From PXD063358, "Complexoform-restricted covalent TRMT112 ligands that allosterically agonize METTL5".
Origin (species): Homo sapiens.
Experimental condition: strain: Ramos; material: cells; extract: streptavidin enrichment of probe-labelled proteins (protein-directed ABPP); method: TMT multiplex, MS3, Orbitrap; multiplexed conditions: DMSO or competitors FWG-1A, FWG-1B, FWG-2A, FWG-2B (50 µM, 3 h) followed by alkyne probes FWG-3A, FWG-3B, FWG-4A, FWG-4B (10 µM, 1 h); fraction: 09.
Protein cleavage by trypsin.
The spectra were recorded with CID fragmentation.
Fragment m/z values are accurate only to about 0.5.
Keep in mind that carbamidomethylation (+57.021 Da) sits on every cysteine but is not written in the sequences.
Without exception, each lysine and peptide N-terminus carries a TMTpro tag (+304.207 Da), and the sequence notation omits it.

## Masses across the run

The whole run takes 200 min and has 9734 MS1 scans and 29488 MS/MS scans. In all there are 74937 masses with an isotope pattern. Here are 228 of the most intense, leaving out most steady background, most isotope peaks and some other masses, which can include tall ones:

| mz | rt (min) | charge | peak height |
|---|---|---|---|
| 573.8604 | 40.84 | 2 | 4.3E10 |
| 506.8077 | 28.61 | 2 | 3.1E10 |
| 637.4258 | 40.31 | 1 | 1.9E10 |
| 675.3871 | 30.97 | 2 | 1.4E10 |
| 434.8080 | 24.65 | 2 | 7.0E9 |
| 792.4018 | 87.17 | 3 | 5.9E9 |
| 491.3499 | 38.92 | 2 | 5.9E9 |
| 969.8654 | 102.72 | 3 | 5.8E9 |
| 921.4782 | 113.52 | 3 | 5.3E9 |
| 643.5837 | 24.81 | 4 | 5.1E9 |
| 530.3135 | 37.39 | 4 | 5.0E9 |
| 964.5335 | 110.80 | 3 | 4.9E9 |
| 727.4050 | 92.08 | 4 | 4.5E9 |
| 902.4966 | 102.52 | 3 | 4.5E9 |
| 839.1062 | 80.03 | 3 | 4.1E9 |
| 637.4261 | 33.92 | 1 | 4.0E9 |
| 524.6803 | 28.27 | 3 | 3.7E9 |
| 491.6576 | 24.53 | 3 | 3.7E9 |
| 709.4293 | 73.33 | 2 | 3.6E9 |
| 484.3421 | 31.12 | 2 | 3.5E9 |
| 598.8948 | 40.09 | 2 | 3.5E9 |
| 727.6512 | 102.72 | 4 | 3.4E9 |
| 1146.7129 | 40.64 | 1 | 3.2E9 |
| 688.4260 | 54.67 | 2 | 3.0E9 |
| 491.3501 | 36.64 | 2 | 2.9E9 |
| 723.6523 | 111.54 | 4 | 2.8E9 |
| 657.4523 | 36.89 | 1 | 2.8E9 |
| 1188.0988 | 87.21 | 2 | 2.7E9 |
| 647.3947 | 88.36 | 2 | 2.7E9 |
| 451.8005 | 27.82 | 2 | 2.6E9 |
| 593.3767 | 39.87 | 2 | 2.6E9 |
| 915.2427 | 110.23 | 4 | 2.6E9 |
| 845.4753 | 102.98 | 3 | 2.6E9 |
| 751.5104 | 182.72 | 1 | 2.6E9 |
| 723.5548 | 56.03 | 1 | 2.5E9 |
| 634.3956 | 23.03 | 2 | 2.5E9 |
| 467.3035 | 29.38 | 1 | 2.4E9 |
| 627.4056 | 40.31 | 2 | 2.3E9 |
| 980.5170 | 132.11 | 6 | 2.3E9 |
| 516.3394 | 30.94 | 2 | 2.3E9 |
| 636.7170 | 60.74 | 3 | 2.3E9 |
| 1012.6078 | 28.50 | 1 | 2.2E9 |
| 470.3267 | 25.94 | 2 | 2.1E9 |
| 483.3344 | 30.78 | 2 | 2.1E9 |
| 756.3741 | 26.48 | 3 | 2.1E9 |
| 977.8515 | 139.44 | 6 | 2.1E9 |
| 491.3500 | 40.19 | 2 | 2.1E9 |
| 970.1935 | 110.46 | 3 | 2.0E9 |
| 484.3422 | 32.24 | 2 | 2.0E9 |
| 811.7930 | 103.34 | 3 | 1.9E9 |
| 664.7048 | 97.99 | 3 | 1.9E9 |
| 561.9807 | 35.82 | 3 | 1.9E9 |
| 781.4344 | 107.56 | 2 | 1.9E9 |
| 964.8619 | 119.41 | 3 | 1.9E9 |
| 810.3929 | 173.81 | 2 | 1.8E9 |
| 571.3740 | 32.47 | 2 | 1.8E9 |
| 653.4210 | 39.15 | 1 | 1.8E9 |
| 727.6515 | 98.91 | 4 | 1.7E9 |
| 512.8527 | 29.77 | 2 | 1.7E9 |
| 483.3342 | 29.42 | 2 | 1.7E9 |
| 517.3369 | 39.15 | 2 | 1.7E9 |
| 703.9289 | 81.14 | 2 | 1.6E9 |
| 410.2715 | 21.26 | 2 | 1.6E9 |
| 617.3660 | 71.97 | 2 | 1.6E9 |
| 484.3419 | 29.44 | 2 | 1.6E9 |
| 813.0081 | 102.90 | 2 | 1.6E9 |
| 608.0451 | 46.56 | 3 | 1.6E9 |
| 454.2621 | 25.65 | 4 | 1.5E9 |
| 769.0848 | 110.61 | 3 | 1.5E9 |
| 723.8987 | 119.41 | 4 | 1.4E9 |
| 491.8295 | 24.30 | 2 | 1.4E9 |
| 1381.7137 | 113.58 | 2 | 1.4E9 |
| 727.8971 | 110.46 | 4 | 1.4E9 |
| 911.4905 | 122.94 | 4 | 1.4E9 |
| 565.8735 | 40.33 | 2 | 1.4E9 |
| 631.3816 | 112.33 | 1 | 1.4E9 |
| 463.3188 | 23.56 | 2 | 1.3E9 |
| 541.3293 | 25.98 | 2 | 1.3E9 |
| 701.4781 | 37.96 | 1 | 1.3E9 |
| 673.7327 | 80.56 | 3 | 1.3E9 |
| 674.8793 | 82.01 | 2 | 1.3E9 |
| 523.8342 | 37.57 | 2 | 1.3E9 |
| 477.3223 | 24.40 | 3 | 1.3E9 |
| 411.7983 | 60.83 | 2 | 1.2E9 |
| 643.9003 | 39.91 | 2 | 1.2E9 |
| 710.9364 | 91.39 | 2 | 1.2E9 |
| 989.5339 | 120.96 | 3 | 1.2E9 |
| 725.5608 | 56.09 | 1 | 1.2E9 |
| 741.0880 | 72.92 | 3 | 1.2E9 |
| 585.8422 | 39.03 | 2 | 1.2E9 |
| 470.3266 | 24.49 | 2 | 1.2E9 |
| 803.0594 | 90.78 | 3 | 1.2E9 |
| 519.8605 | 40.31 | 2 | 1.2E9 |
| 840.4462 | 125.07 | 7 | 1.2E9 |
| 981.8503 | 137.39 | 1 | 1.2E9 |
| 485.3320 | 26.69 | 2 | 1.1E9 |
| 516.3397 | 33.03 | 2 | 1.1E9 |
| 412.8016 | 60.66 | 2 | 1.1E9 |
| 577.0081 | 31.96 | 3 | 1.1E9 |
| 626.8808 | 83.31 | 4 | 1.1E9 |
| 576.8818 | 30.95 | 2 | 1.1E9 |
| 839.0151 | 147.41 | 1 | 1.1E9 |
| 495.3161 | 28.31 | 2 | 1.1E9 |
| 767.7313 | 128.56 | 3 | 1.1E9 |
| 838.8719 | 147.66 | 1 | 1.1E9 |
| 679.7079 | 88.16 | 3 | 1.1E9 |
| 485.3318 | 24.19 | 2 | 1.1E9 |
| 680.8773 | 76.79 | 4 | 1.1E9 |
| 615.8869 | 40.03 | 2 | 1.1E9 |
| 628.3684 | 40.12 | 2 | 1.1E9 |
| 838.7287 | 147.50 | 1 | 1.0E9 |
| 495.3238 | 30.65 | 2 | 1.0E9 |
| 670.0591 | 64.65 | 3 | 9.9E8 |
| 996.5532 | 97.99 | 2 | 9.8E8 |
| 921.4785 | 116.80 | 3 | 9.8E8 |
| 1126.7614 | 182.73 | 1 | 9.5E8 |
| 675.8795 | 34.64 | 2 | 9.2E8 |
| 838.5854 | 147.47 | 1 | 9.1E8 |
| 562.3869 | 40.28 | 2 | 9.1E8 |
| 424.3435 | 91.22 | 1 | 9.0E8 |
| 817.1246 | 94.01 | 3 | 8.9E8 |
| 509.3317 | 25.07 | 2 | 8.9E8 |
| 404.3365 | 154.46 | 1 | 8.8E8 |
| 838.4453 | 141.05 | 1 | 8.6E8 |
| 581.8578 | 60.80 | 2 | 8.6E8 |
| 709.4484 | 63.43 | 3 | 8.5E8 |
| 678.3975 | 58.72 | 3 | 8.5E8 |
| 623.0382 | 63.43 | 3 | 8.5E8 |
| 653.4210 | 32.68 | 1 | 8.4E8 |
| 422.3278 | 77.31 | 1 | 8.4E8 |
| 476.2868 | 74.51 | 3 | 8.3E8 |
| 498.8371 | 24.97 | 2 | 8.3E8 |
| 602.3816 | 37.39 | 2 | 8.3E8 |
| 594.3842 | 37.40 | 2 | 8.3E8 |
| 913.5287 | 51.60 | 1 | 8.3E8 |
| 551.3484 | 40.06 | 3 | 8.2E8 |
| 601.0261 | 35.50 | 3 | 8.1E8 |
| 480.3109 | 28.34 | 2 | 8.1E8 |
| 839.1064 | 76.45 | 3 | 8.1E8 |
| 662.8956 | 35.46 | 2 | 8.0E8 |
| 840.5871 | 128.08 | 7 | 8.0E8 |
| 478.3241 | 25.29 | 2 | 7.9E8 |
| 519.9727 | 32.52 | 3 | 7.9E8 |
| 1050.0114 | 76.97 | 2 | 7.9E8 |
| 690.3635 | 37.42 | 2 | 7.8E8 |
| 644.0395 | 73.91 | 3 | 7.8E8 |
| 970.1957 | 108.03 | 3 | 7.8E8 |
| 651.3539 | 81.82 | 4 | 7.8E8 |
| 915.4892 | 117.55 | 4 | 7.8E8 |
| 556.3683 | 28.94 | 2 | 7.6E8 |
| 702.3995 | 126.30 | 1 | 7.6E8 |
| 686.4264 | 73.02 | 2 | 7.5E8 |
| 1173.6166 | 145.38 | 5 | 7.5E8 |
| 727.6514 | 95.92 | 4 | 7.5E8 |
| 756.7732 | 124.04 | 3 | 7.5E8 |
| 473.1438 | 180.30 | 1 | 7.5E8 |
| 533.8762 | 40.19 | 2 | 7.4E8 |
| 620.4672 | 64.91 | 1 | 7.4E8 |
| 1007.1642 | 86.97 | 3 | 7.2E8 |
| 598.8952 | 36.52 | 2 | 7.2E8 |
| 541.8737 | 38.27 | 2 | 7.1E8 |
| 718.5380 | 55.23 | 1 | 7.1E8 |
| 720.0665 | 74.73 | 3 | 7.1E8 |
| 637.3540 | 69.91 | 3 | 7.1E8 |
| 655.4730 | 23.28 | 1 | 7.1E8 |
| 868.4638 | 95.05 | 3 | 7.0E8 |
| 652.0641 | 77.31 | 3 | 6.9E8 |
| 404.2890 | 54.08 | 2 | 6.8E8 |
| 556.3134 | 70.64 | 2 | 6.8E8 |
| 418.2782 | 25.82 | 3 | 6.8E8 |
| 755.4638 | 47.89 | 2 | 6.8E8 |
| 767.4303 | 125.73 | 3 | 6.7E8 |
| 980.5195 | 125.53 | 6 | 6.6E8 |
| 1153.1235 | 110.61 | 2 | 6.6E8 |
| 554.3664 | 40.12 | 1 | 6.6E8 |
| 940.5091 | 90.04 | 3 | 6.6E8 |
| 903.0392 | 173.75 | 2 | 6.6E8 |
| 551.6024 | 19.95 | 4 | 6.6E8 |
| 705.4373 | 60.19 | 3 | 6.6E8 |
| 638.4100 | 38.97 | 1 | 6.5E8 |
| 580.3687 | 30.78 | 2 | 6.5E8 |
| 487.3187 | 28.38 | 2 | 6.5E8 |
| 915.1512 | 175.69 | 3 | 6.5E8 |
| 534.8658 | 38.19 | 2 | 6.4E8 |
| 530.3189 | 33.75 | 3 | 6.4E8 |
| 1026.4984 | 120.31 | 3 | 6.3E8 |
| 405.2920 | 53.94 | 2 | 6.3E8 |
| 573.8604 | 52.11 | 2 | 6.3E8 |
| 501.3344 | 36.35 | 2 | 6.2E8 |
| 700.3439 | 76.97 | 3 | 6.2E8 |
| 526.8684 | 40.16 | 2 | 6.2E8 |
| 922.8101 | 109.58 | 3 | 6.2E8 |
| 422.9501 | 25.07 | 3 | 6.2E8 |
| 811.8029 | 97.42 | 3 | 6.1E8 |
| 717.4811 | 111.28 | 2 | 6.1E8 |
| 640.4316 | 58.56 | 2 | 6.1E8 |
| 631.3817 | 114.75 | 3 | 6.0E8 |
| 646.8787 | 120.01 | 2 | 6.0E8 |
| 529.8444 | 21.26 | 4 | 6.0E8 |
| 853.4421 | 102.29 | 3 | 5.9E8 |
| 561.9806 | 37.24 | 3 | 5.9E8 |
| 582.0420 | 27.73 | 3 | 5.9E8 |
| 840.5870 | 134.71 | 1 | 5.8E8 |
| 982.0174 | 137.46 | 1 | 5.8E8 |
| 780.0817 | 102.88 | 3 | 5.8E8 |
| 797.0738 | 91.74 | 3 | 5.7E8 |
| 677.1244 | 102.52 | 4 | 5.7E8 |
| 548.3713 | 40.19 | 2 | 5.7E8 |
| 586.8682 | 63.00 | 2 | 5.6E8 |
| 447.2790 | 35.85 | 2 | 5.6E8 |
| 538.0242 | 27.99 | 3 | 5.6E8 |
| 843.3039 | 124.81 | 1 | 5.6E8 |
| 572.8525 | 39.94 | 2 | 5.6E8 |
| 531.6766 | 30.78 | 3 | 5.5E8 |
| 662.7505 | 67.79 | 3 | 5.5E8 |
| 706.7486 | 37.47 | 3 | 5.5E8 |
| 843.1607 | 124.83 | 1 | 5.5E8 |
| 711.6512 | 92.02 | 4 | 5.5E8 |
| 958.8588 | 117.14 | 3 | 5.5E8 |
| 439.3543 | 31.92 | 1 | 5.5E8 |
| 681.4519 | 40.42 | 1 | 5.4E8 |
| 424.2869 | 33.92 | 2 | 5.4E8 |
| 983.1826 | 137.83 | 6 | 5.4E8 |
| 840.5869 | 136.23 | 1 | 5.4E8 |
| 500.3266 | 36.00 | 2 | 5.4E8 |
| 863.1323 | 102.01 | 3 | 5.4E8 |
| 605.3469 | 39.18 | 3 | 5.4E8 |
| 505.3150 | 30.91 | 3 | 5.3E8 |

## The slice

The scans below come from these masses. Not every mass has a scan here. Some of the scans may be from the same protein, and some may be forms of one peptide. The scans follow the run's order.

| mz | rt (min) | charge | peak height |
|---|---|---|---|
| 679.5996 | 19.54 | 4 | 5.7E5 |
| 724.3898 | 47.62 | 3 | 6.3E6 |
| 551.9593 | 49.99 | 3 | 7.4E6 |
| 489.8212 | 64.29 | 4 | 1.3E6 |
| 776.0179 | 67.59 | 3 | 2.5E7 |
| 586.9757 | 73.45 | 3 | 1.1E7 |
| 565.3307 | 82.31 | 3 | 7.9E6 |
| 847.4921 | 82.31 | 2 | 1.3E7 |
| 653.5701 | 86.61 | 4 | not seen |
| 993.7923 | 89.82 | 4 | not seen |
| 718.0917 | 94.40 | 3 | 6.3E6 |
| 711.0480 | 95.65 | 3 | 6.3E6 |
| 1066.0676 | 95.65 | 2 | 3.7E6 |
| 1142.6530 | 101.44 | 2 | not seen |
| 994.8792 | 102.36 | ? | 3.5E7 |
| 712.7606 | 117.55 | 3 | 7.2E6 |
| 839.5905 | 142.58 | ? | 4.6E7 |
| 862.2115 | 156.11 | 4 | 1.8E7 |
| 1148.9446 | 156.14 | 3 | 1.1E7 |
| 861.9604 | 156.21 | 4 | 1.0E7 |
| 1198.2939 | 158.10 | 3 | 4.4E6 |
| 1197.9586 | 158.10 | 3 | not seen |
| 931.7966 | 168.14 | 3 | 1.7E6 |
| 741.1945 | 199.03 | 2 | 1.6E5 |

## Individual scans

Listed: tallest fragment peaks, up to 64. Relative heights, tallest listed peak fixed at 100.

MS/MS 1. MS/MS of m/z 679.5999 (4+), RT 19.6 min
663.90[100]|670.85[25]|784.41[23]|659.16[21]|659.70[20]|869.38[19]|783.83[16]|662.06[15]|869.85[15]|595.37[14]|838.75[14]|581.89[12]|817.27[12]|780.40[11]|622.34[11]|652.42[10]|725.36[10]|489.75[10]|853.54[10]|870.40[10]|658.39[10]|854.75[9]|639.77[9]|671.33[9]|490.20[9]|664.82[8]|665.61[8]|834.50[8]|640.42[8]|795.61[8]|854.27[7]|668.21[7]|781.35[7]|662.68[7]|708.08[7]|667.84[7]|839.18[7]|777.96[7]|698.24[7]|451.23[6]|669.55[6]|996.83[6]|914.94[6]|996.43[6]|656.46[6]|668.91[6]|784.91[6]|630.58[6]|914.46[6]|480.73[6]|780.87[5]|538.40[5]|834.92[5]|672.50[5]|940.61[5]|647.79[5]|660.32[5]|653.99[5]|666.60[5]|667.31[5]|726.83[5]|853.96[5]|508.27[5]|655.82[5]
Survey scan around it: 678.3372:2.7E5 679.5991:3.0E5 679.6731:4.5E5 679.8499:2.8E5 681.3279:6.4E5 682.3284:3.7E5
Identified fragments:
y1 451.23
y7^2+ 489.75
y2 538.40
y3 595.37
b4 725.36
y5 780.40
y12^2+ 784.41
y13^2+ 834.50
b12^2+ 869.38
y14^2+ 914.46
Possible peptides:
1) SM(+15.99)SVYCTPTRPHPTGQGSK (confidence 99%)
Source protein: Sarcoplasmic/endoplasmic reticulum calcium ATPase 3 (ATP2A3, Q93084)

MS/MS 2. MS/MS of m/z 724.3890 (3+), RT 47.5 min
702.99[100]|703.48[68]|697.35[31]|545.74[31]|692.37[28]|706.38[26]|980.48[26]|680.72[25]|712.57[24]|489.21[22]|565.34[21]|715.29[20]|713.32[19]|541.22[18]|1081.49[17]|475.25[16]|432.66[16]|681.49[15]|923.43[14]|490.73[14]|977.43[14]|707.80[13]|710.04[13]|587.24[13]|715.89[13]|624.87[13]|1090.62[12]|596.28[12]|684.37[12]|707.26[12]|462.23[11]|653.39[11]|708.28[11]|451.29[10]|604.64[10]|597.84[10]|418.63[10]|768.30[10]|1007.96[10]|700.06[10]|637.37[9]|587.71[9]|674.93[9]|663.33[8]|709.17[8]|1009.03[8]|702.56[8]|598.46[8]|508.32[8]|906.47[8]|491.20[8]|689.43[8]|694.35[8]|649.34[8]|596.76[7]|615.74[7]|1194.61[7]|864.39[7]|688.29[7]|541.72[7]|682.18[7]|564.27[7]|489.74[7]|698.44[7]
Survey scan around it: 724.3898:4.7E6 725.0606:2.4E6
Identified fragments:
b4^2+ 432.66
y1 451.29
y6^2+ 462.23
b5^2+ 489.21
y7^2+ 490.73
y2 508.32
y8^2+ 541.22
b6^2+ 545.74
y3 565.34
b7-H2O^2+ 587.24
b7^2+ 596.28
y9^2+ 597.84
b8^2+ 624.87
y4-H2O 694.35
b4 864.39
y6-NH3 906.47
y6 923.43
b5 977.43
y7 980.48
y8 1081.49
b6 1090.62
y9 1194.61
Possible peptides:
1) QM(+15.99)FHIITGPNM(+15.99)GGK (confidence 98%)
Source protein: DNA mismatch repair protein Msh2 (MSH2, P43246)

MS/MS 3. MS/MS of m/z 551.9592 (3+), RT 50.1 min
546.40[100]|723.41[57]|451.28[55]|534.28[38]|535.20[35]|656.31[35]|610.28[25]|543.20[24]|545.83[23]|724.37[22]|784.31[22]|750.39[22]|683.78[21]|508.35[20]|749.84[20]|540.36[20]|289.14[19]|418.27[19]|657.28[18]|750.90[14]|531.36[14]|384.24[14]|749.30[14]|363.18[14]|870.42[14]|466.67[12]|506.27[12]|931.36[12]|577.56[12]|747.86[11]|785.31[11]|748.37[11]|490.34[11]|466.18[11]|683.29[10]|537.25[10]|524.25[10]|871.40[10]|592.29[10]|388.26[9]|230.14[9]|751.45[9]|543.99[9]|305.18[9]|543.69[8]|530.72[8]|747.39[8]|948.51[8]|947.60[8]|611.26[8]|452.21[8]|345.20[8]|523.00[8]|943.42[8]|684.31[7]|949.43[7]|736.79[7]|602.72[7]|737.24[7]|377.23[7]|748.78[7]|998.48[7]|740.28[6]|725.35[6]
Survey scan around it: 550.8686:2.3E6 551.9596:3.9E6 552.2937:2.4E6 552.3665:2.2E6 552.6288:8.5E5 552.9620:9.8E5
Identified fragments:
y2 289.14
y3 418.27
y7^2+ 466.67
y8^2+ 523.00
y4-H2O 537.25
b3-H2O 592.29
b3 610.28
b3 isotope 611.26
y5 656.31
y5 isotope 657.28
b9^2+ 683.29
b4 723.41
b4 isotope 724.37
b10^2+ 740.28
y6 784.31
y6 isotope 785.31
b5 870.42
b5 isotope 871.40
y7 931.36
b6 998.48
Possible peptides:
1) GFTLFQTHENR (confidence 99%)
Source protein: Dual specificity protein kinase CLK3 (CLK3, P49761)

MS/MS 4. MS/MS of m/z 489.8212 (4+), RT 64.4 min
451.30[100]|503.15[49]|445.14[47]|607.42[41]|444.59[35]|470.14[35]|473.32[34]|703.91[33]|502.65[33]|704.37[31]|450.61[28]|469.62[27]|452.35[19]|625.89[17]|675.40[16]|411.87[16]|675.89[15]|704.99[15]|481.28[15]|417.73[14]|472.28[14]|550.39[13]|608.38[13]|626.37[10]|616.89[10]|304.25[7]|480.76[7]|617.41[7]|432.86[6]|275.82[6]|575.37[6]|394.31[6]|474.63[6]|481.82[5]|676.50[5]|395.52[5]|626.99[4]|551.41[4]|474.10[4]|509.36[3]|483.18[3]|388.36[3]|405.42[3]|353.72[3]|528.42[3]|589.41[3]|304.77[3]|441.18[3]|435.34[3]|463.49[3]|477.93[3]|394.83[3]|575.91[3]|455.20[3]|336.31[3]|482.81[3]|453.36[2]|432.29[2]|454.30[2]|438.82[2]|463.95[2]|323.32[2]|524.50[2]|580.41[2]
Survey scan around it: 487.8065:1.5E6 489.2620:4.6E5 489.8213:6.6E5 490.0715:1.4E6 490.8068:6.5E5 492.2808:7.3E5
Identified fragments:
y1 451.30
y1 isotope 452.35
y2 550.39
y2 isotope 551.41
y3 607.42
y3 isotope 608.38
b6-H2O^2+ 616.89
b6^2+ 625.89
b7^2+ 675.40
b8^2+ 703.91
Possible peptides:
1) KIGLETVGVK (confidence 99%)
Source protein: Thioredoxin reductase 1, cytoplasmic (TXNRD1, Q16881)

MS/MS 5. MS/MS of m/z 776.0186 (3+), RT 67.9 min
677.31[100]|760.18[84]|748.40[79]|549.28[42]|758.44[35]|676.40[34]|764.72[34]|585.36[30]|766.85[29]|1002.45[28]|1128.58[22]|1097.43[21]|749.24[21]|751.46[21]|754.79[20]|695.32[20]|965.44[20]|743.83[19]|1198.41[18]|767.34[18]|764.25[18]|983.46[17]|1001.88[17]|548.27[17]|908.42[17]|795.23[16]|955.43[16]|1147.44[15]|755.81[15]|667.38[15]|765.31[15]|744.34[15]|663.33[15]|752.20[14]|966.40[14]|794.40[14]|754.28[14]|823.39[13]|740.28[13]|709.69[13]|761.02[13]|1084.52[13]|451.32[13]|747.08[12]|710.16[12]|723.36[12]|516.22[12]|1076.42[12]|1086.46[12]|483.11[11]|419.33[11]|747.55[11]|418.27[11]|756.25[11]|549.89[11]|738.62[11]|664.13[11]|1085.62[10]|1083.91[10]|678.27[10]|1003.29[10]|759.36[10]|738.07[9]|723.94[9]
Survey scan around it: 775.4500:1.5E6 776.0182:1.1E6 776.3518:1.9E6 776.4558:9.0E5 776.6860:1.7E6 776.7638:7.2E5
Identified fragments:
y4 516.22
y8^2+ 549.28
y5 663.33
a3 667.38
b3-H2O 677.31
b3 695.32
y11^2+ 709.69
y12^2+ 766.85
b4 794.40
y6 823.39
b5 908.42
b6 965.44
b6 isotope 966.40
y7 983.46
b15^2+ 1076.42
y8 1097.43
b7 1128.58
y9 1198.41
Possible peptides:
1) FENVNGYTNCCFGFHR (confidence 99%)
Source protein: Asparagine synthetase [glutamine-hydrolyzing] (ASNS, P08243)

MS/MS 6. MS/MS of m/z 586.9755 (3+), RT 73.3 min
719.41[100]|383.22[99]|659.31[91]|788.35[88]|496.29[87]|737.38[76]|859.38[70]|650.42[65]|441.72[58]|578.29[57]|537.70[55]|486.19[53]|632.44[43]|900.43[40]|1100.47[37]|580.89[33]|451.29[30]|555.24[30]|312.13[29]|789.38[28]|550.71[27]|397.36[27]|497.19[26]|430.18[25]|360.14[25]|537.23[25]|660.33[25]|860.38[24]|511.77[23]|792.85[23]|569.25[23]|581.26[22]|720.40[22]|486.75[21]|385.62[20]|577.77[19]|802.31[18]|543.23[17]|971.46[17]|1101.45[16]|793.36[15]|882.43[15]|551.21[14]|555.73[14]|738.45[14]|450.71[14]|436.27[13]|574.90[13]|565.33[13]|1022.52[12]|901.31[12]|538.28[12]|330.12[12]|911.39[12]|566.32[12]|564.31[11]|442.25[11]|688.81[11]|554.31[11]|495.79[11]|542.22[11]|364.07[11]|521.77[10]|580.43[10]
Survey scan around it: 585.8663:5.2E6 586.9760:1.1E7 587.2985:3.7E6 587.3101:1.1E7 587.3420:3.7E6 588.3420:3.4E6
Identified fragments:
y2 312.13
y5^2+ 330.12
y3 383.22
y7^2+ 430.18
b1 436.27
b6^2+ 486.19
y4 496.29
y4 isotope 497.19
y8^2+ 511.77
b2 537.23
b7^2+ 550.71
y9^2+ 555.24
prec-H2O^3+ 580.89
b8^2+ 632.44
b3 650.42
y5 659.31
y5 isotope 660.33
b9^2+ 688.81
b4-H2O 719.41
b4-H2O isotope 720.40
b4 737.38
b4 isotope 738.45
y6 788.35
y6 isotope 789.38
b11^2+ 792.85
y7 859.38
y7 isotope 860.38
b5-H2O 882.43
b5 900.43
b5 isotope 901.31
b6 971.46
y8 1022.52
b7 1100.47
b7 isotope 1101.45
Possible peptides:
1) MTLSYAEYLAHR (confidence 99%)
Source protein: Nuclear protein AMMECR1 (AMMECR1, Q9Y4X0)

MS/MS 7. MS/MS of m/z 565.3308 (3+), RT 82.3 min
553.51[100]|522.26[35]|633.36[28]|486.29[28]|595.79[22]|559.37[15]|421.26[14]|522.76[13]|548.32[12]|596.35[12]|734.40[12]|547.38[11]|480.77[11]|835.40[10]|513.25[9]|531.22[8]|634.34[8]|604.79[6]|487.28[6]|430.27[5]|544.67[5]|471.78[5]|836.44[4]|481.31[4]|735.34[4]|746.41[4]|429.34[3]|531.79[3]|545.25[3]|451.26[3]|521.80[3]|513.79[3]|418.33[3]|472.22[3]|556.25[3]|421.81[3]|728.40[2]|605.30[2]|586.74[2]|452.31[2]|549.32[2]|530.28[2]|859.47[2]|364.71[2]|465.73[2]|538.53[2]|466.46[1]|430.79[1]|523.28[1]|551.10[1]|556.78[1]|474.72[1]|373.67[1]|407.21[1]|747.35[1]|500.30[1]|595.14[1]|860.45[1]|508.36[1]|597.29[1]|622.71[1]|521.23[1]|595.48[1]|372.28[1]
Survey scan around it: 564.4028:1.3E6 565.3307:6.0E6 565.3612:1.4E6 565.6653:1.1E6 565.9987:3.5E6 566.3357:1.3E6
Identified fragments:
y7^2+ 418.33
b6-H2O^2+ 421.26
b2-H2O 429.34
b7^2+ 480.77
y4 486.29
y4 isotope 487.28
b8-H2O^2+ 522.26
b8^2+ 531.22
b3 548.32
b3 isotope 549.32
prec-H2O^3+ 559.37
b9-H2O^2+ 595.79
y5 633.36
y5 isotope 634.34
b5-H2O 728.40
y6 734.40
y6 isotope 735.34
b5 746.41
b5 isotope 747.35
y7 835.40
y7 isotope 836.44
Possible peptides:
1) AATPTLTTFPTIR (confidence 99%)
Source protein: Coiled-coil domain-containing protein 71L (CCDC71L, Q8N9Z2)

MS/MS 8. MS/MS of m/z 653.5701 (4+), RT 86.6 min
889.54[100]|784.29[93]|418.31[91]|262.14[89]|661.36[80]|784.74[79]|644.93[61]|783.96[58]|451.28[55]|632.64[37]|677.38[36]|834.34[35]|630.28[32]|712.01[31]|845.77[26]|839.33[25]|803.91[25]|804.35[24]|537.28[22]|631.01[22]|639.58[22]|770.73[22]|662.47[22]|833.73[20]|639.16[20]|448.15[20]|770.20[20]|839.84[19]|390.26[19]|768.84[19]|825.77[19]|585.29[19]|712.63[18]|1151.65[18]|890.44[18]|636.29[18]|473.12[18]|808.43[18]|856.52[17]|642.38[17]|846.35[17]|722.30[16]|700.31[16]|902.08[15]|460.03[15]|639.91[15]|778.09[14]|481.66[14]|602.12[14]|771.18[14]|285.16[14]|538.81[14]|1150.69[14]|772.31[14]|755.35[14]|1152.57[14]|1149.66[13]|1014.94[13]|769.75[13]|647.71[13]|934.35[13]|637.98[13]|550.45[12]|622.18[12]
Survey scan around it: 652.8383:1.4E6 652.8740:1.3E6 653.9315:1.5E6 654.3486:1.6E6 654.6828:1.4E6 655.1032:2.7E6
Identified fragments:
y2 262.14
a1 390.26
b1 418.31
y4 448.15
b6^2+ 537.28
y10^2+ 538.81
y5 585.29
y15^3+ 602.12
b7^2+ 630.28
b3 661.36
b3 isotope 662.47
y6 700.31
b8^2+ 712.01
b15^3+ 722.30
y13^2+ 770.20
b17^3+ 784.29
b10^2+ 803.91
b4 808.43
y14^2+ 834.34
b11^2+ 839.33
y8 934.35
Possible peptides:
1) LQDFHQWYLAAYADHADSR (confidence 99%)
Source protein: Condensin-2 complex subunit H2 (NCAPH2, Q6IBW4)

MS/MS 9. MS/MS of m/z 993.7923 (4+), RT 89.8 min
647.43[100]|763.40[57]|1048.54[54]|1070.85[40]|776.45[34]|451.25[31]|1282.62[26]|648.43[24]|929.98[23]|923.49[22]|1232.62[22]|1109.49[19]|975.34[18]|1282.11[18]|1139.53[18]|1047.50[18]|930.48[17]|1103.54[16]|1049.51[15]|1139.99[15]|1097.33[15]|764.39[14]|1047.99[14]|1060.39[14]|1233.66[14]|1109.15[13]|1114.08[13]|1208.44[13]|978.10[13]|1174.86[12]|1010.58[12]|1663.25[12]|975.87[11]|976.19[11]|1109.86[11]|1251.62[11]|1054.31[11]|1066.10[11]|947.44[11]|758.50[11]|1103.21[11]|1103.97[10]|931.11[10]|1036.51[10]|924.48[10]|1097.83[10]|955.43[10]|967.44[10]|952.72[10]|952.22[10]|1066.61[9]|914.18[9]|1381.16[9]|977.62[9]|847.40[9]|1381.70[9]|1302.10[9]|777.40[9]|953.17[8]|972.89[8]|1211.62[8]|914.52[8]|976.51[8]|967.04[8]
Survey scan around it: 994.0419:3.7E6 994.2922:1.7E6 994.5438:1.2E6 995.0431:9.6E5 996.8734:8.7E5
Identified fragments:
y1 451.25
y3 647.43
y3 isotope 648.43
b5 763.40
b5 isotope 764.39
y4 776.45
y4 isotope 777.40
y5 923.49
y5 isotope 924.48
b13^2+ or y14^2+ 929.98
b7 947.44
y6 1010.58
b8 1048.54
b8 isotope 1049.51
y25^3+ 1070.85
b17^2+ 1114.08
y8 1211.62
b10 1232.62
b10 isotope 1233.66
b19^2+ 1251.62
y9 1282.62
b20^2+ 1302.10
b22^2+ 1381.16
b27^2+ 1663.25
Possible peptides:
1) GSVSQPSTPSPPKPTGIFQTSANSSFEPVK (confidence 99%)
Source protein: Protein transport protein Sec16A (SEC16A, O15027)

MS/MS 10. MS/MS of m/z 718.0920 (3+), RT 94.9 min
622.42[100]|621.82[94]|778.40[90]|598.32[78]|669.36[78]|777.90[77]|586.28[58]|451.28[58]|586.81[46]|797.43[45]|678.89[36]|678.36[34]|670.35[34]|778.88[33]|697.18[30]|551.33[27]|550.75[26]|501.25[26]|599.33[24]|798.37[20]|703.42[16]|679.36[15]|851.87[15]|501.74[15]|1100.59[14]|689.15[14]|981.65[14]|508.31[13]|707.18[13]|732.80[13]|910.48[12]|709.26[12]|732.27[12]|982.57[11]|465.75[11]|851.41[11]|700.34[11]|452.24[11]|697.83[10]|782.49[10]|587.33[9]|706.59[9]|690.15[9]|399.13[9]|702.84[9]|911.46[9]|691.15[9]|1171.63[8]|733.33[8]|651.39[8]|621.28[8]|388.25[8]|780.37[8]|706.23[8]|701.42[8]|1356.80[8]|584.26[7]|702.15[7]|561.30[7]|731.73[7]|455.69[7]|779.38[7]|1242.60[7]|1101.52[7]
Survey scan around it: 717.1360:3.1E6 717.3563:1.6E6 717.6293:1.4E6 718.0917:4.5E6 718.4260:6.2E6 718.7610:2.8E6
Identified fragments:
y1 451.28
y1 isotope 452.24
y5^2+ 455.69
b8^2+ 501.25
b9^2+ 551.33
b10^2+ 586.28
y2 598.32
y2 isotope 599.33
b11^2+ 621.82
y3-H2O 651.39
y3 669.36
y3 isotope 670.35
b12^2+ 678.89
y12^2+ 697.83
b14^2+ 778.40
y4-NH3 780.37
y4 797.43
y4 isotope 798.37
b15^2+ 851.41
y5 910.48
y5 isotope 911.46
y6 981.65
b9 1100.59
b9 isotope 1101.52
b10 1171.63
b11 1242.60
Possible peptides:
1) IIVEGGGAVAALQAM(+15.99)K (confidence 99%)
Source protein: Armadillo repeat-containing protein 6 (ARMC6, Q6NXE6)

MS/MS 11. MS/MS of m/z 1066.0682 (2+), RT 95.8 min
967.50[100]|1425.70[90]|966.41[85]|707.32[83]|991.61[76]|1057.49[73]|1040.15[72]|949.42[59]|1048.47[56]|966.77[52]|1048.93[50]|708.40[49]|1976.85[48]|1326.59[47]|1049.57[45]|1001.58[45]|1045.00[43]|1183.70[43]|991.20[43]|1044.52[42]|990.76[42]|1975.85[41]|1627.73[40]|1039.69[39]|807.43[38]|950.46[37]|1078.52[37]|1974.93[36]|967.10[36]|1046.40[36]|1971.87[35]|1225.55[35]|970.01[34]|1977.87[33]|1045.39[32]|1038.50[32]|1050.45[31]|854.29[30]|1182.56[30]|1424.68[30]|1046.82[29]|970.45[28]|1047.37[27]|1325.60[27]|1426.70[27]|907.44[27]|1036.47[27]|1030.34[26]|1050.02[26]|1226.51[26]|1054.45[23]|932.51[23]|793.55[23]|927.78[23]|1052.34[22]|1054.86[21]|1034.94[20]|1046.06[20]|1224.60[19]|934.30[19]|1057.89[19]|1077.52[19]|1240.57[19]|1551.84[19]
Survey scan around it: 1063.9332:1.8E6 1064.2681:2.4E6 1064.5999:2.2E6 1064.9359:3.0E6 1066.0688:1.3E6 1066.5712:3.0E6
Identified fragments:
b4 707.32
b4 isotope 708.40
y7 793.55
b6 907.44
y9-NH3 932.51
y9 949.42
y9 isotope 950.46
b7-H2O 1036.47
b7 1054.45
prec-NH3^2+ 1057.89
y11 1077.52
b9 1182.56
y12 1224.60
y13 1325.60
y14 1424.68
b12 1425.70
b12 isotope 1426.70
Possible peptides:
1) SISDVTFGAGVSYIGTPR (confidence 90%)
Source protein: Condensin-2 complex subunit D3 (NCAPD3, P42695)

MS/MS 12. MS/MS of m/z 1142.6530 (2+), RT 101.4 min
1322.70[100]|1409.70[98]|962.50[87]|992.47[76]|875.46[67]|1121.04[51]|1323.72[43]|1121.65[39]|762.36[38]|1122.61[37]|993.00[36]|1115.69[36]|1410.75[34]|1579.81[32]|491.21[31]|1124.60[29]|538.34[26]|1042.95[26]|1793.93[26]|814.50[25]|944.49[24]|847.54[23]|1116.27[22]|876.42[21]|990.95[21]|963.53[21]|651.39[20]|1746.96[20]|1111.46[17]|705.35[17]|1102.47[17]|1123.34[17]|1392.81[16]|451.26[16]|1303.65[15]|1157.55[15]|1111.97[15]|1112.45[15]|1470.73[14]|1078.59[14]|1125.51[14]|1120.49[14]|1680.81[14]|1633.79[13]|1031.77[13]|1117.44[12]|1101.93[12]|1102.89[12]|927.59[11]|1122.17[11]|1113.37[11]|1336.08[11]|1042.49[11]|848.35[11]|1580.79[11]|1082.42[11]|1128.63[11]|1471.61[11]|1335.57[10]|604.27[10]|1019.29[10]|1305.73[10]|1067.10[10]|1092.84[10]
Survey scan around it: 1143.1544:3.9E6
Identified fragments:
y1 451.26
b2 491.21
y2 538.34
b3 604.27
y3 651.39
b4 705.35
b5 762.36
y4 814.50
a6 847.54
b6 875.46
b6 isotope 876.42
y5 927.59
b7-H2O 944.49
b7 962.50
b7 isotope 963.53
b9-H2O 1128.63
y9 1322.70
y9 isotope 1323.72
y10 1409.70
y10 isotope 1410.75
b12 1470.73
b12 isotope 1471.61
y12 1579.81
y12 isotope 1580.79
b13 1633.79
y13 1680.81
b14 1746.96
y14 1793.93
Possible peptides:
1) ADLTGISPSPNLYLSK (confidence 99%)
Source protein: Serpin B12 (SERPINB12, Q96P63)

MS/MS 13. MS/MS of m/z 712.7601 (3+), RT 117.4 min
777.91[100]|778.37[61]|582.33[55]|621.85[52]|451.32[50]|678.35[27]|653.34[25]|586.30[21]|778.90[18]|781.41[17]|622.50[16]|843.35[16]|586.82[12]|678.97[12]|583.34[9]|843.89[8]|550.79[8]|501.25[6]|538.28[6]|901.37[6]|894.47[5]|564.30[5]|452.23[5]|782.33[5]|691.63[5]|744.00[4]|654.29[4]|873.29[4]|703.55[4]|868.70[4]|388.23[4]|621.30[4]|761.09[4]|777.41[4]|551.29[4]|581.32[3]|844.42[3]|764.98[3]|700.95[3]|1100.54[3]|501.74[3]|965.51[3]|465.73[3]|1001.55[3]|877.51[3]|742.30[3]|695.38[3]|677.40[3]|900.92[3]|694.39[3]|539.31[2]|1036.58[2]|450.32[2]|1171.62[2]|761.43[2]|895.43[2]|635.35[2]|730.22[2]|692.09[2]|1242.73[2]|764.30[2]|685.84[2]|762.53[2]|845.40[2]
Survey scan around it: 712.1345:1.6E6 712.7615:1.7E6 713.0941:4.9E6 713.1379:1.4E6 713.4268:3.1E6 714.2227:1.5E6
Compared with scan 10, the neutral mass is about 16.00 Da lighter. Recurring here: that scan's b8^2+, b9, b10, b10^2+, b11, b11^2+, b14^2+ and y1. Shifted by that mass, divided by the ion's charge: scan 10's b15^2+ to 843.35, y2 to 582.33, y3 to 653.34, y4 to 781.41, y5 to 894.47.
Identified fragments:
y1 451.32
y1 isotope 452.23
b8^2+ 501.25
b9^2+ 550.79
y2-H2O 564.30
y2 582.33
y2 isotope 583.34
b10^2+ 586.30
b11^2+ 621.85
y3-H2O 635.35
y3 653.34
y3 isotope 654.29
b12^2+ 678.35
b14^2+ 777.91
y4 781.41
y4 isotope 782.33
b15^2+ 843.35
y5-NH3 877.51
y5 894.47
y5 isotope 895.43
y6 965.51
b8 1001.55
y7 1036.58
b9 1100.54
b10 1171.62
b11 1242.73
Possible peptides:
1) IIVEGGGAVAALQAMK (confidence 99%)
Source protein: Armadillo repeat-containing protein 6 (ARMC6, Q6NXE6)

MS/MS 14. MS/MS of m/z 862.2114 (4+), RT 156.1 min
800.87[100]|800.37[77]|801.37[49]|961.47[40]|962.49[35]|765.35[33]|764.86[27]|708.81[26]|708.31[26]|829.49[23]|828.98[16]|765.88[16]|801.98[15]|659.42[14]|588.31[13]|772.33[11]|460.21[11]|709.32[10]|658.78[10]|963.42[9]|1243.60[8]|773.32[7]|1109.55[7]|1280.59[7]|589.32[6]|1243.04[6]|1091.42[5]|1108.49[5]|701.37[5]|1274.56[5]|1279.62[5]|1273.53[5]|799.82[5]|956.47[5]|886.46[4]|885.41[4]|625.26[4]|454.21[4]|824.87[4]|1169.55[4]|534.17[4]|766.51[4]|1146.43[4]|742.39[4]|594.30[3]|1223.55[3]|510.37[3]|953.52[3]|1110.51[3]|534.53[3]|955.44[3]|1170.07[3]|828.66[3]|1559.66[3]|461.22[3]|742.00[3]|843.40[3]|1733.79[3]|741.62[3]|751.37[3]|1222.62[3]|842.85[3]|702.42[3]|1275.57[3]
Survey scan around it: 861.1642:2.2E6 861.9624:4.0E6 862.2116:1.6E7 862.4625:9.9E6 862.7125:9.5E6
Identified fragments:
y3 460.21
y3 isotope 461.22
y4 588.31
y4 isotope 589.32
b8^2+ 594.30
b9^2+ 658.78
y5 701.37
y5 isotope 702.42
b10^2+ 708.81
b11^2+ 765.35
b12^2+ 800.87
y7 961.47
y8 1108.49
y9 1222.62
y10 1279.62
Possible peptides:
1) SVHPYEVAEVIALPVEQGNFPYLQWVR as its M+1 isotope (confidence 90%)
2) SVHPYEVAEVIALPVEQGN(+0.98)FPYLQWVR (confidence 5%)
A deamidated peptide is hard to tell from a heavier isotope of the unmodified one.
Source protein: Protein CutA (CUTA, O60888)

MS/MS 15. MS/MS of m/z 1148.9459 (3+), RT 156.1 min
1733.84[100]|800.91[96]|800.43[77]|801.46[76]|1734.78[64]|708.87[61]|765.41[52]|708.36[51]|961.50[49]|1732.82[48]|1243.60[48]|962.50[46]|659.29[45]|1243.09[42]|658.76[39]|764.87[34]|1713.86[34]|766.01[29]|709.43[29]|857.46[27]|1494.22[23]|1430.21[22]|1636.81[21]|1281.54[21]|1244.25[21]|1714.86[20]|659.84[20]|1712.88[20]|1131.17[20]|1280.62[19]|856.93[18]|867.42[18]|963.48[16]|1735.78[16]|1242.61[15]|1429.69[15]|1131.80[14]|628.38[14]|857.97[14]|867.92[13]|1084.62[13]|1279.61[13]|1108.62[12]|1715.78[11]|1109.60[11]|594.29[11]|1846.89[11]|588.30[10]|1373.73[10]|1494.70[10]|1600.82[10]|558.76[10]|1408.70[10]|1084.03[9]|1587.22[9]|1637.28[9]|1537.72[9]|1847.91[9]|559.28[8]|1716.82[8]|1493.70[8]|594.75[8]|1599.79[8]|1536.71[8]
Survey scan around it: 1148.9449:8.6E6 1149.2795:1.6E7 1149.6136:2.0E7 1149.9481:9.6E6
Identified fragments:
b7^2+ 558.76
y4 588.30
b8^2+ 594.29
b3 628.38
b9^2+ 659.29
b10^2+ 708.87
b11^2+ 765.41
b12^2+ 800.91
b13^2+ 857.46
y14^2+ 867.42
y7 961.50
b17^2+ 1084.03
y8 1108.62
b20^2+ 1243.09
y10 1279.61
b23^2+ 1429.69
b24^2+ 1493.70
y12 1536.71
y12 isotope 1537.72
b12 1599.79
b13 1712.88
y14 1732.82
Possible peptides:
1) SVHPYEVAEVIALPVEQGNFPYLQWVR (confidence 99%)
Source protein: Protein CutA (CUTA, O60888)

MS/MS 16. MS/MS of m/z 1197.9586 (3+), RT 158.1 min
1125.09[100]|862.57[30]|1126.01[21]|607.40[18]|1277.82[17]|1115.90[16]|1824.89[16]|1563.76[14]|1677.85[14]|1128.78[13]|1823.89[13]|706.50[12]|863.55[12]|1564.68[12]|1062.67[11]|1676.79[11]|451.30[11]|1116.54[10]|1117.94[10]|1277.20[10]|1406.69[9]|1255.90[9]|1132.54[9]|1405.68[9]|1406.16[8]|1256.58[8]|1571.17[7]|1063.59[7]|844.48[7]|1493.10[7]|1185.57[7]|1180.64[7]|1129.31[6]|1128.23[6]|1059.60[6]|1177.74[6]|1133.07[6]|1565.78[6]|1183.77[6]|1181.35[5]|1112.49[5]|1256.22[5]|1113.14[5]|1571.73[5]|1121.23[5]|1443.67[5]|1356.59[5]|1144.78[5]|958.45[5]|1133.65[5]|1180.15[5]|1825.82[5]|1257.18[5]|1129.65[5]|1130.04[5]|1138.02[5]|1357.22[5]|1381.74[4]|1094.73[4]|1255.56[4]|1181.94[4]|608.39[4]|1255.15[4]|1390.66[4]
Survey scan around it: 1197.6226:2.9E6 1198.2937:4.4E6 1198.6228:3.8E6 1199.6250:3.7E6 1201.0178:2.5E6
Identified fragments:
y1 451.30
y3 607.40
y3 isotope 608.39
y4 706.50
b6 844.48
y6 862.57
y6 isotope 863.55
b8 1059.60
y8 1062.67
y8 isotope 1063.59
b18^2+ 1112.49
y19^2+ 1128.78
b21-H2O^2+ 1256.22
b12 1563.76
b12 isotope 1564.68
b13 1676.79
b13 isotope 1677.85
b14 1823.89
b14 isotope 1824.89
Possible peptides:
1) ASPGNLSQFEDILFGNNDM(+15.99)SASIGVVGVK as its M+1 isotope (confidence 85%)
Source protein: DNA mismatch repair protein Msh2 (MSH2, P43246)

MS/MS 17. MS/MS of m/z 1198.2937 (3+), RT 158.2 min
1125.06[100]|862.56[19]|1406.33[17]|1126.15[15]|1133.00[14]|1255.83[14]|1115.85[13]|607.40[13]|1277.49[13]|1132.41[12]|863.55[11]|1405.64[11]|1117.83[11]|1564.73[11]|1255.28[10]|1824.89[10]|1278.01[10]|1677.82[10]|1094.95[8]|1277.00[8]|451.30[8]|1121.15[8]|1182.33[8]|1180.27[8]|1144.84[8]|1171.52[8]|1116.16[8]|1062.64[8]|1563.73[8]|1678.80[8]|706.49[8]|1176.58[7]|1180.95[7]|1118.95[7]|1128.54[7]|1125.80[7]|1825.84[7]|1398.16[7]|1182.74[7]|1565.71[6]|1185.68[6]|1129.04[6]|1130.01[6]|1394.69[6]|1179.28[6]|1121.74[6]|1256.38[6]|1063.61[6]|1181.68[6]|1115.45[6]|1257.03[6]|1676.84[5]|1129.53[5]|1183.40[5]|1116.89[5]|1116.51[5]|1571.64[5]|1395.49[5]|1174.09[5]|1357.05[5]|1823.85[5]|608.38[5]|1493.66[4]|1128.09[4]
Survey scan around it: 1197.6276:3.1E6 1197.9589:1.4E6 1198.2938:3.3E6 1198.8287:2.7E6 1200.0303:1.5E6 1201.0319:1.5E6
Identified fragments:
y1 451.30
y3 607.40
y3 isotope 608.38
y4 706.49
y6 862.56
y6 isotope 863.55
y8 1062.64
y8 isotope 1063.61
y19^2+ 1128.54
b12 1563.73
y27^2+ 1564.73
b13 1676.84
b14 1823.85
Possible peptides:
1) ASPGNLSQFEDILFGNNDM(+15.99)SASIGVVGVK as its M+2 isotope (confidence 90%)
Source protein: DNA mismatch repair protein Msh2 (MSH2, P43246)

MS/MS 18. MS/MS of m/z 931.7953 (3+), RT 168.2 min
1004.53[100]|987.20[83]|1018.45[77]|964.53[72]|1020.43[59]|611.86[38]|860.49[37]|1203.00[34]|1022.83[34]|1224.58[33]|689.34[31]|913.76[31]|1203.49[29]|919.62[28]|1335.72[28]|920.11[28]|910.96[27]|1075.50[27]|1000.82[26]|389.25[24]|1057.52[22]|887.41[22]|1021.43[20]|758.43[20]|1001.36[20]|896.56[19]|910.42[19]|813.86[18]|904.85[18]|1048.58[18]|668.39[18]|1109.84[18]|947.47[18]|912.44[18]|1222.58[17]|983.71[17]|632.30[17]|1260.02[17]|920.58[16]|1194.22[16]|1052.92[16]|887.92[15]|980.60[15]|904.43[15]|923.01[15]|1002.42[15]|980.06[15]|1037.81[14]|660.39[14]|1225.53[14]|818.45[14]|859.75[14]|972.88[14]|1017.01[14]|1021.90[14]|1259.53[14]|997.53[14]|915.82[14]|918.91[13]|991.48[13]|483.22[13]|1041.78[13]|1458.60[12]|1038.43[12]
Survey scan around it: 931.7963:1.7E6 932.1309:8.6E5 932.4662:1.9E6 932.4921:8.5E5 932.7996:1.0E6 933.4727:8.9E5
Identified fragments:
y3 389.25
b8^2+ 611.86
y5 632.30
b3 660.39
y6 689.34
b12^2+ 813.86
y7 818.45
y15^2+ 859.75
b5 860.49
b13^2+ 887.41
b6 947.47
y9 1020.43
y9 isotope 1021.43
b16^2+ 1052.92
b7-H2O 1057.52
b7 1075.50
b19-H2O^2+ 1194.22
b19^2+ 1203.00
b8 1222.58
y11 1224.58
y11 isotope 1225.53
b20^2+ 1259.53
b9 1335.72
y13 1458.60
Possible peptides:
1) LIESLSQM(+15.99)LSM(+15.99)GFSDEGGWLTR (confidence 99%)
Source protein: Sequestosome-1 (SQSTM1, Q13501)

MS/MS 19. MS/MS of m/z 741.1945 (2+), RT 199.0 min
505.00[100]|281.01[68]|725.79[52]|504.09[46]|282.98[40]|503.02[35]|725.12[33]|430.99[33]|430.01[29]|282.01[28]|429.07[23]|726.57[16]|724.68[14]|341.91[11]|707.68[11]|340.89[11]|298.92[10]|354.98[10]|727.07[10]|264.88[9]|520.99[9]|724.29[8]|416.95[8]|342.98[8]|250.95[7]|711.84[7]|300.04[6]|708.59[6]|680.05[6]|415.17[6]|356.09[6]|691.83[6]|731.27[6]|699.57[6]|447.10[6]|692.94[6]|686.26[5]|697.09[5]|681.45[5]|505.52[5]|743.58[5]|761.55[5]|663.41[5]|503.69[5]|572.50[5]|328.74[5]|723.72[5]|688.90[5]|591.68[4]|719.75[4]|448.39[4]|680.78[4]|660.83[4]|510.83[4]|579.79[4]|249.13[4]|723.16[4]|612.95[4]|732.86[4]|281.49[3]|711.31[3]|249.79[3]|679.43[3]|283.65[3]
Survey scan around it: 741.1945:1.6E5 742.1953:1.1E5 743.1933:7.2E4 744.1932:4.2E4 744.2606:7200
Identified fragments: none
Possible peptides: none found

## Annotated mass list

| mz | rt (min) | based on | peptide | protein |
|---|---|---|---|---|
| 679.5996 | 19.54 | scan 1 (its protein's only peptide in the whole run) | SM(+15.99)SVYCTPTRPHPTGQGSK | ATP2A3 (rests on one peptide) |
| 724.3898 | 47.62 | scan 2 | QM(+15.99)FHIITGPNM(+15.99)GGK | MSH2 |
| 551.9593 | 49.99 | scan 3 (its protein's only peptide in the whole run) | GFTLFQTHENR | CLK3 (rests on one peptide) |
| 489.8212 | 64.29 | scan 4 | KIGLETVGVK | TXNRD1 |
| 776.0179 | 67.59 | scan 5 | FENVNGYTNCCFGFHR | ASNS |
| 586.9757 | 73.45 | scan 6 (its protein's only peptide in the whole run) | MTLSYAEYLAHR | AMMECR1 (rests on one peptide) |
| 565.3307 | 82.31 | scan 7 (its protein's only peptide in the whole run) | AATPTLTTFPTIR | CCDC71L (rests on one peptide) |
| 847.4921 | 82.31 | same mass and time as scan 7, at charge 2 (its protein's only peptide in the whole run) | AATPTLTTFPTIR | CCDC71L (rests on one peptide) |
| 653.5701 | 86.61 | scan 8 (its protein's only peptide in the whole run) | LQDFHQWYLAAYADHADSR | NCAPH2 (rests on one peptide) |
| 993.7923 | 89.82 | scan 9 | GSVSQPSTPSPPKPTGIFQTSANSSFEPVK | SEC16A |
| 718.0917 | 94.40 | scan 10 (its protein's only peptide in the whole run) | IIVEGGGAVAALQAM(+15.99)K | ARMC6 (rests on one peptide) |
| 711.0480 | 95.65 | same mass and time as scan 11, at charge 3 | SISDVTFGAGVSYIGTPR | NCAPD3 |
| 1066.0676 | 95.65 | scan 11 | SISDVTFGAGVSYIGTPR | NCAPD3 |
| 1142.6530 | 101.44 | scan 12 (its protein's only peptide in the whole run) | ADLTGISPSPNLYLSK | SERPINB12 (rests on one peptide) |
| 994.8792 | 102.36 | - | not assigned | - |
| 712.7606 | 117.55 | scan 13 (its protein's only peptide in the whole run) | IIVEGGGAVAALQAMK | ARMC6 (rests on one peptide) |
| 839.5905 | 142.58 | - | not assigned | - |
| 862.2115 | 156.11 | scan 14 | SVHPYEVAEVIALPVEQGNFPYLQWVR as its M+1 isotope | CUTA |
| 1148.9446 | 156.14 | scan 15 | SVHPYEVAEVIALPVEQGNFPYLQWVR | CUTA |
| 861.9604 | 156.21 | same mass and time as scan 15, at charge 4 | SVHPYEVAEVIALPVEQGNFPYLQWVR | CUTA |
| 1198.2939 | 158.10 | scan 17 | ASPGNLSQFEDILFGNNDM(+15.99)SASIGVVGVK as its M+2 isotope | MSH2 |
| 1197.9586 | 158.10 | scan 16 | ASPGNLSQFEDILFGNNDM(+15.99)SASIGVVGVK as its M+1 isotope | MSH2 |
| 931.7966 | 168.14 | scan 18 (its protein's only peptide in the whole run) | LIESLSQM(+15.99)LSM(+15.99)GFSDEGGWLTR | SQSTM1 (rests on one peptide) |
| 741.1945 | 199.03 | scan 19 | not assigned | - |

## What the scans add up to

- Scans 2, 16 and 17: 2 peptides of DNA mismatch repair protein Msh2 (MSH2, P43246). These scans cover residues 123-151 and 662-675 of its 934 residues.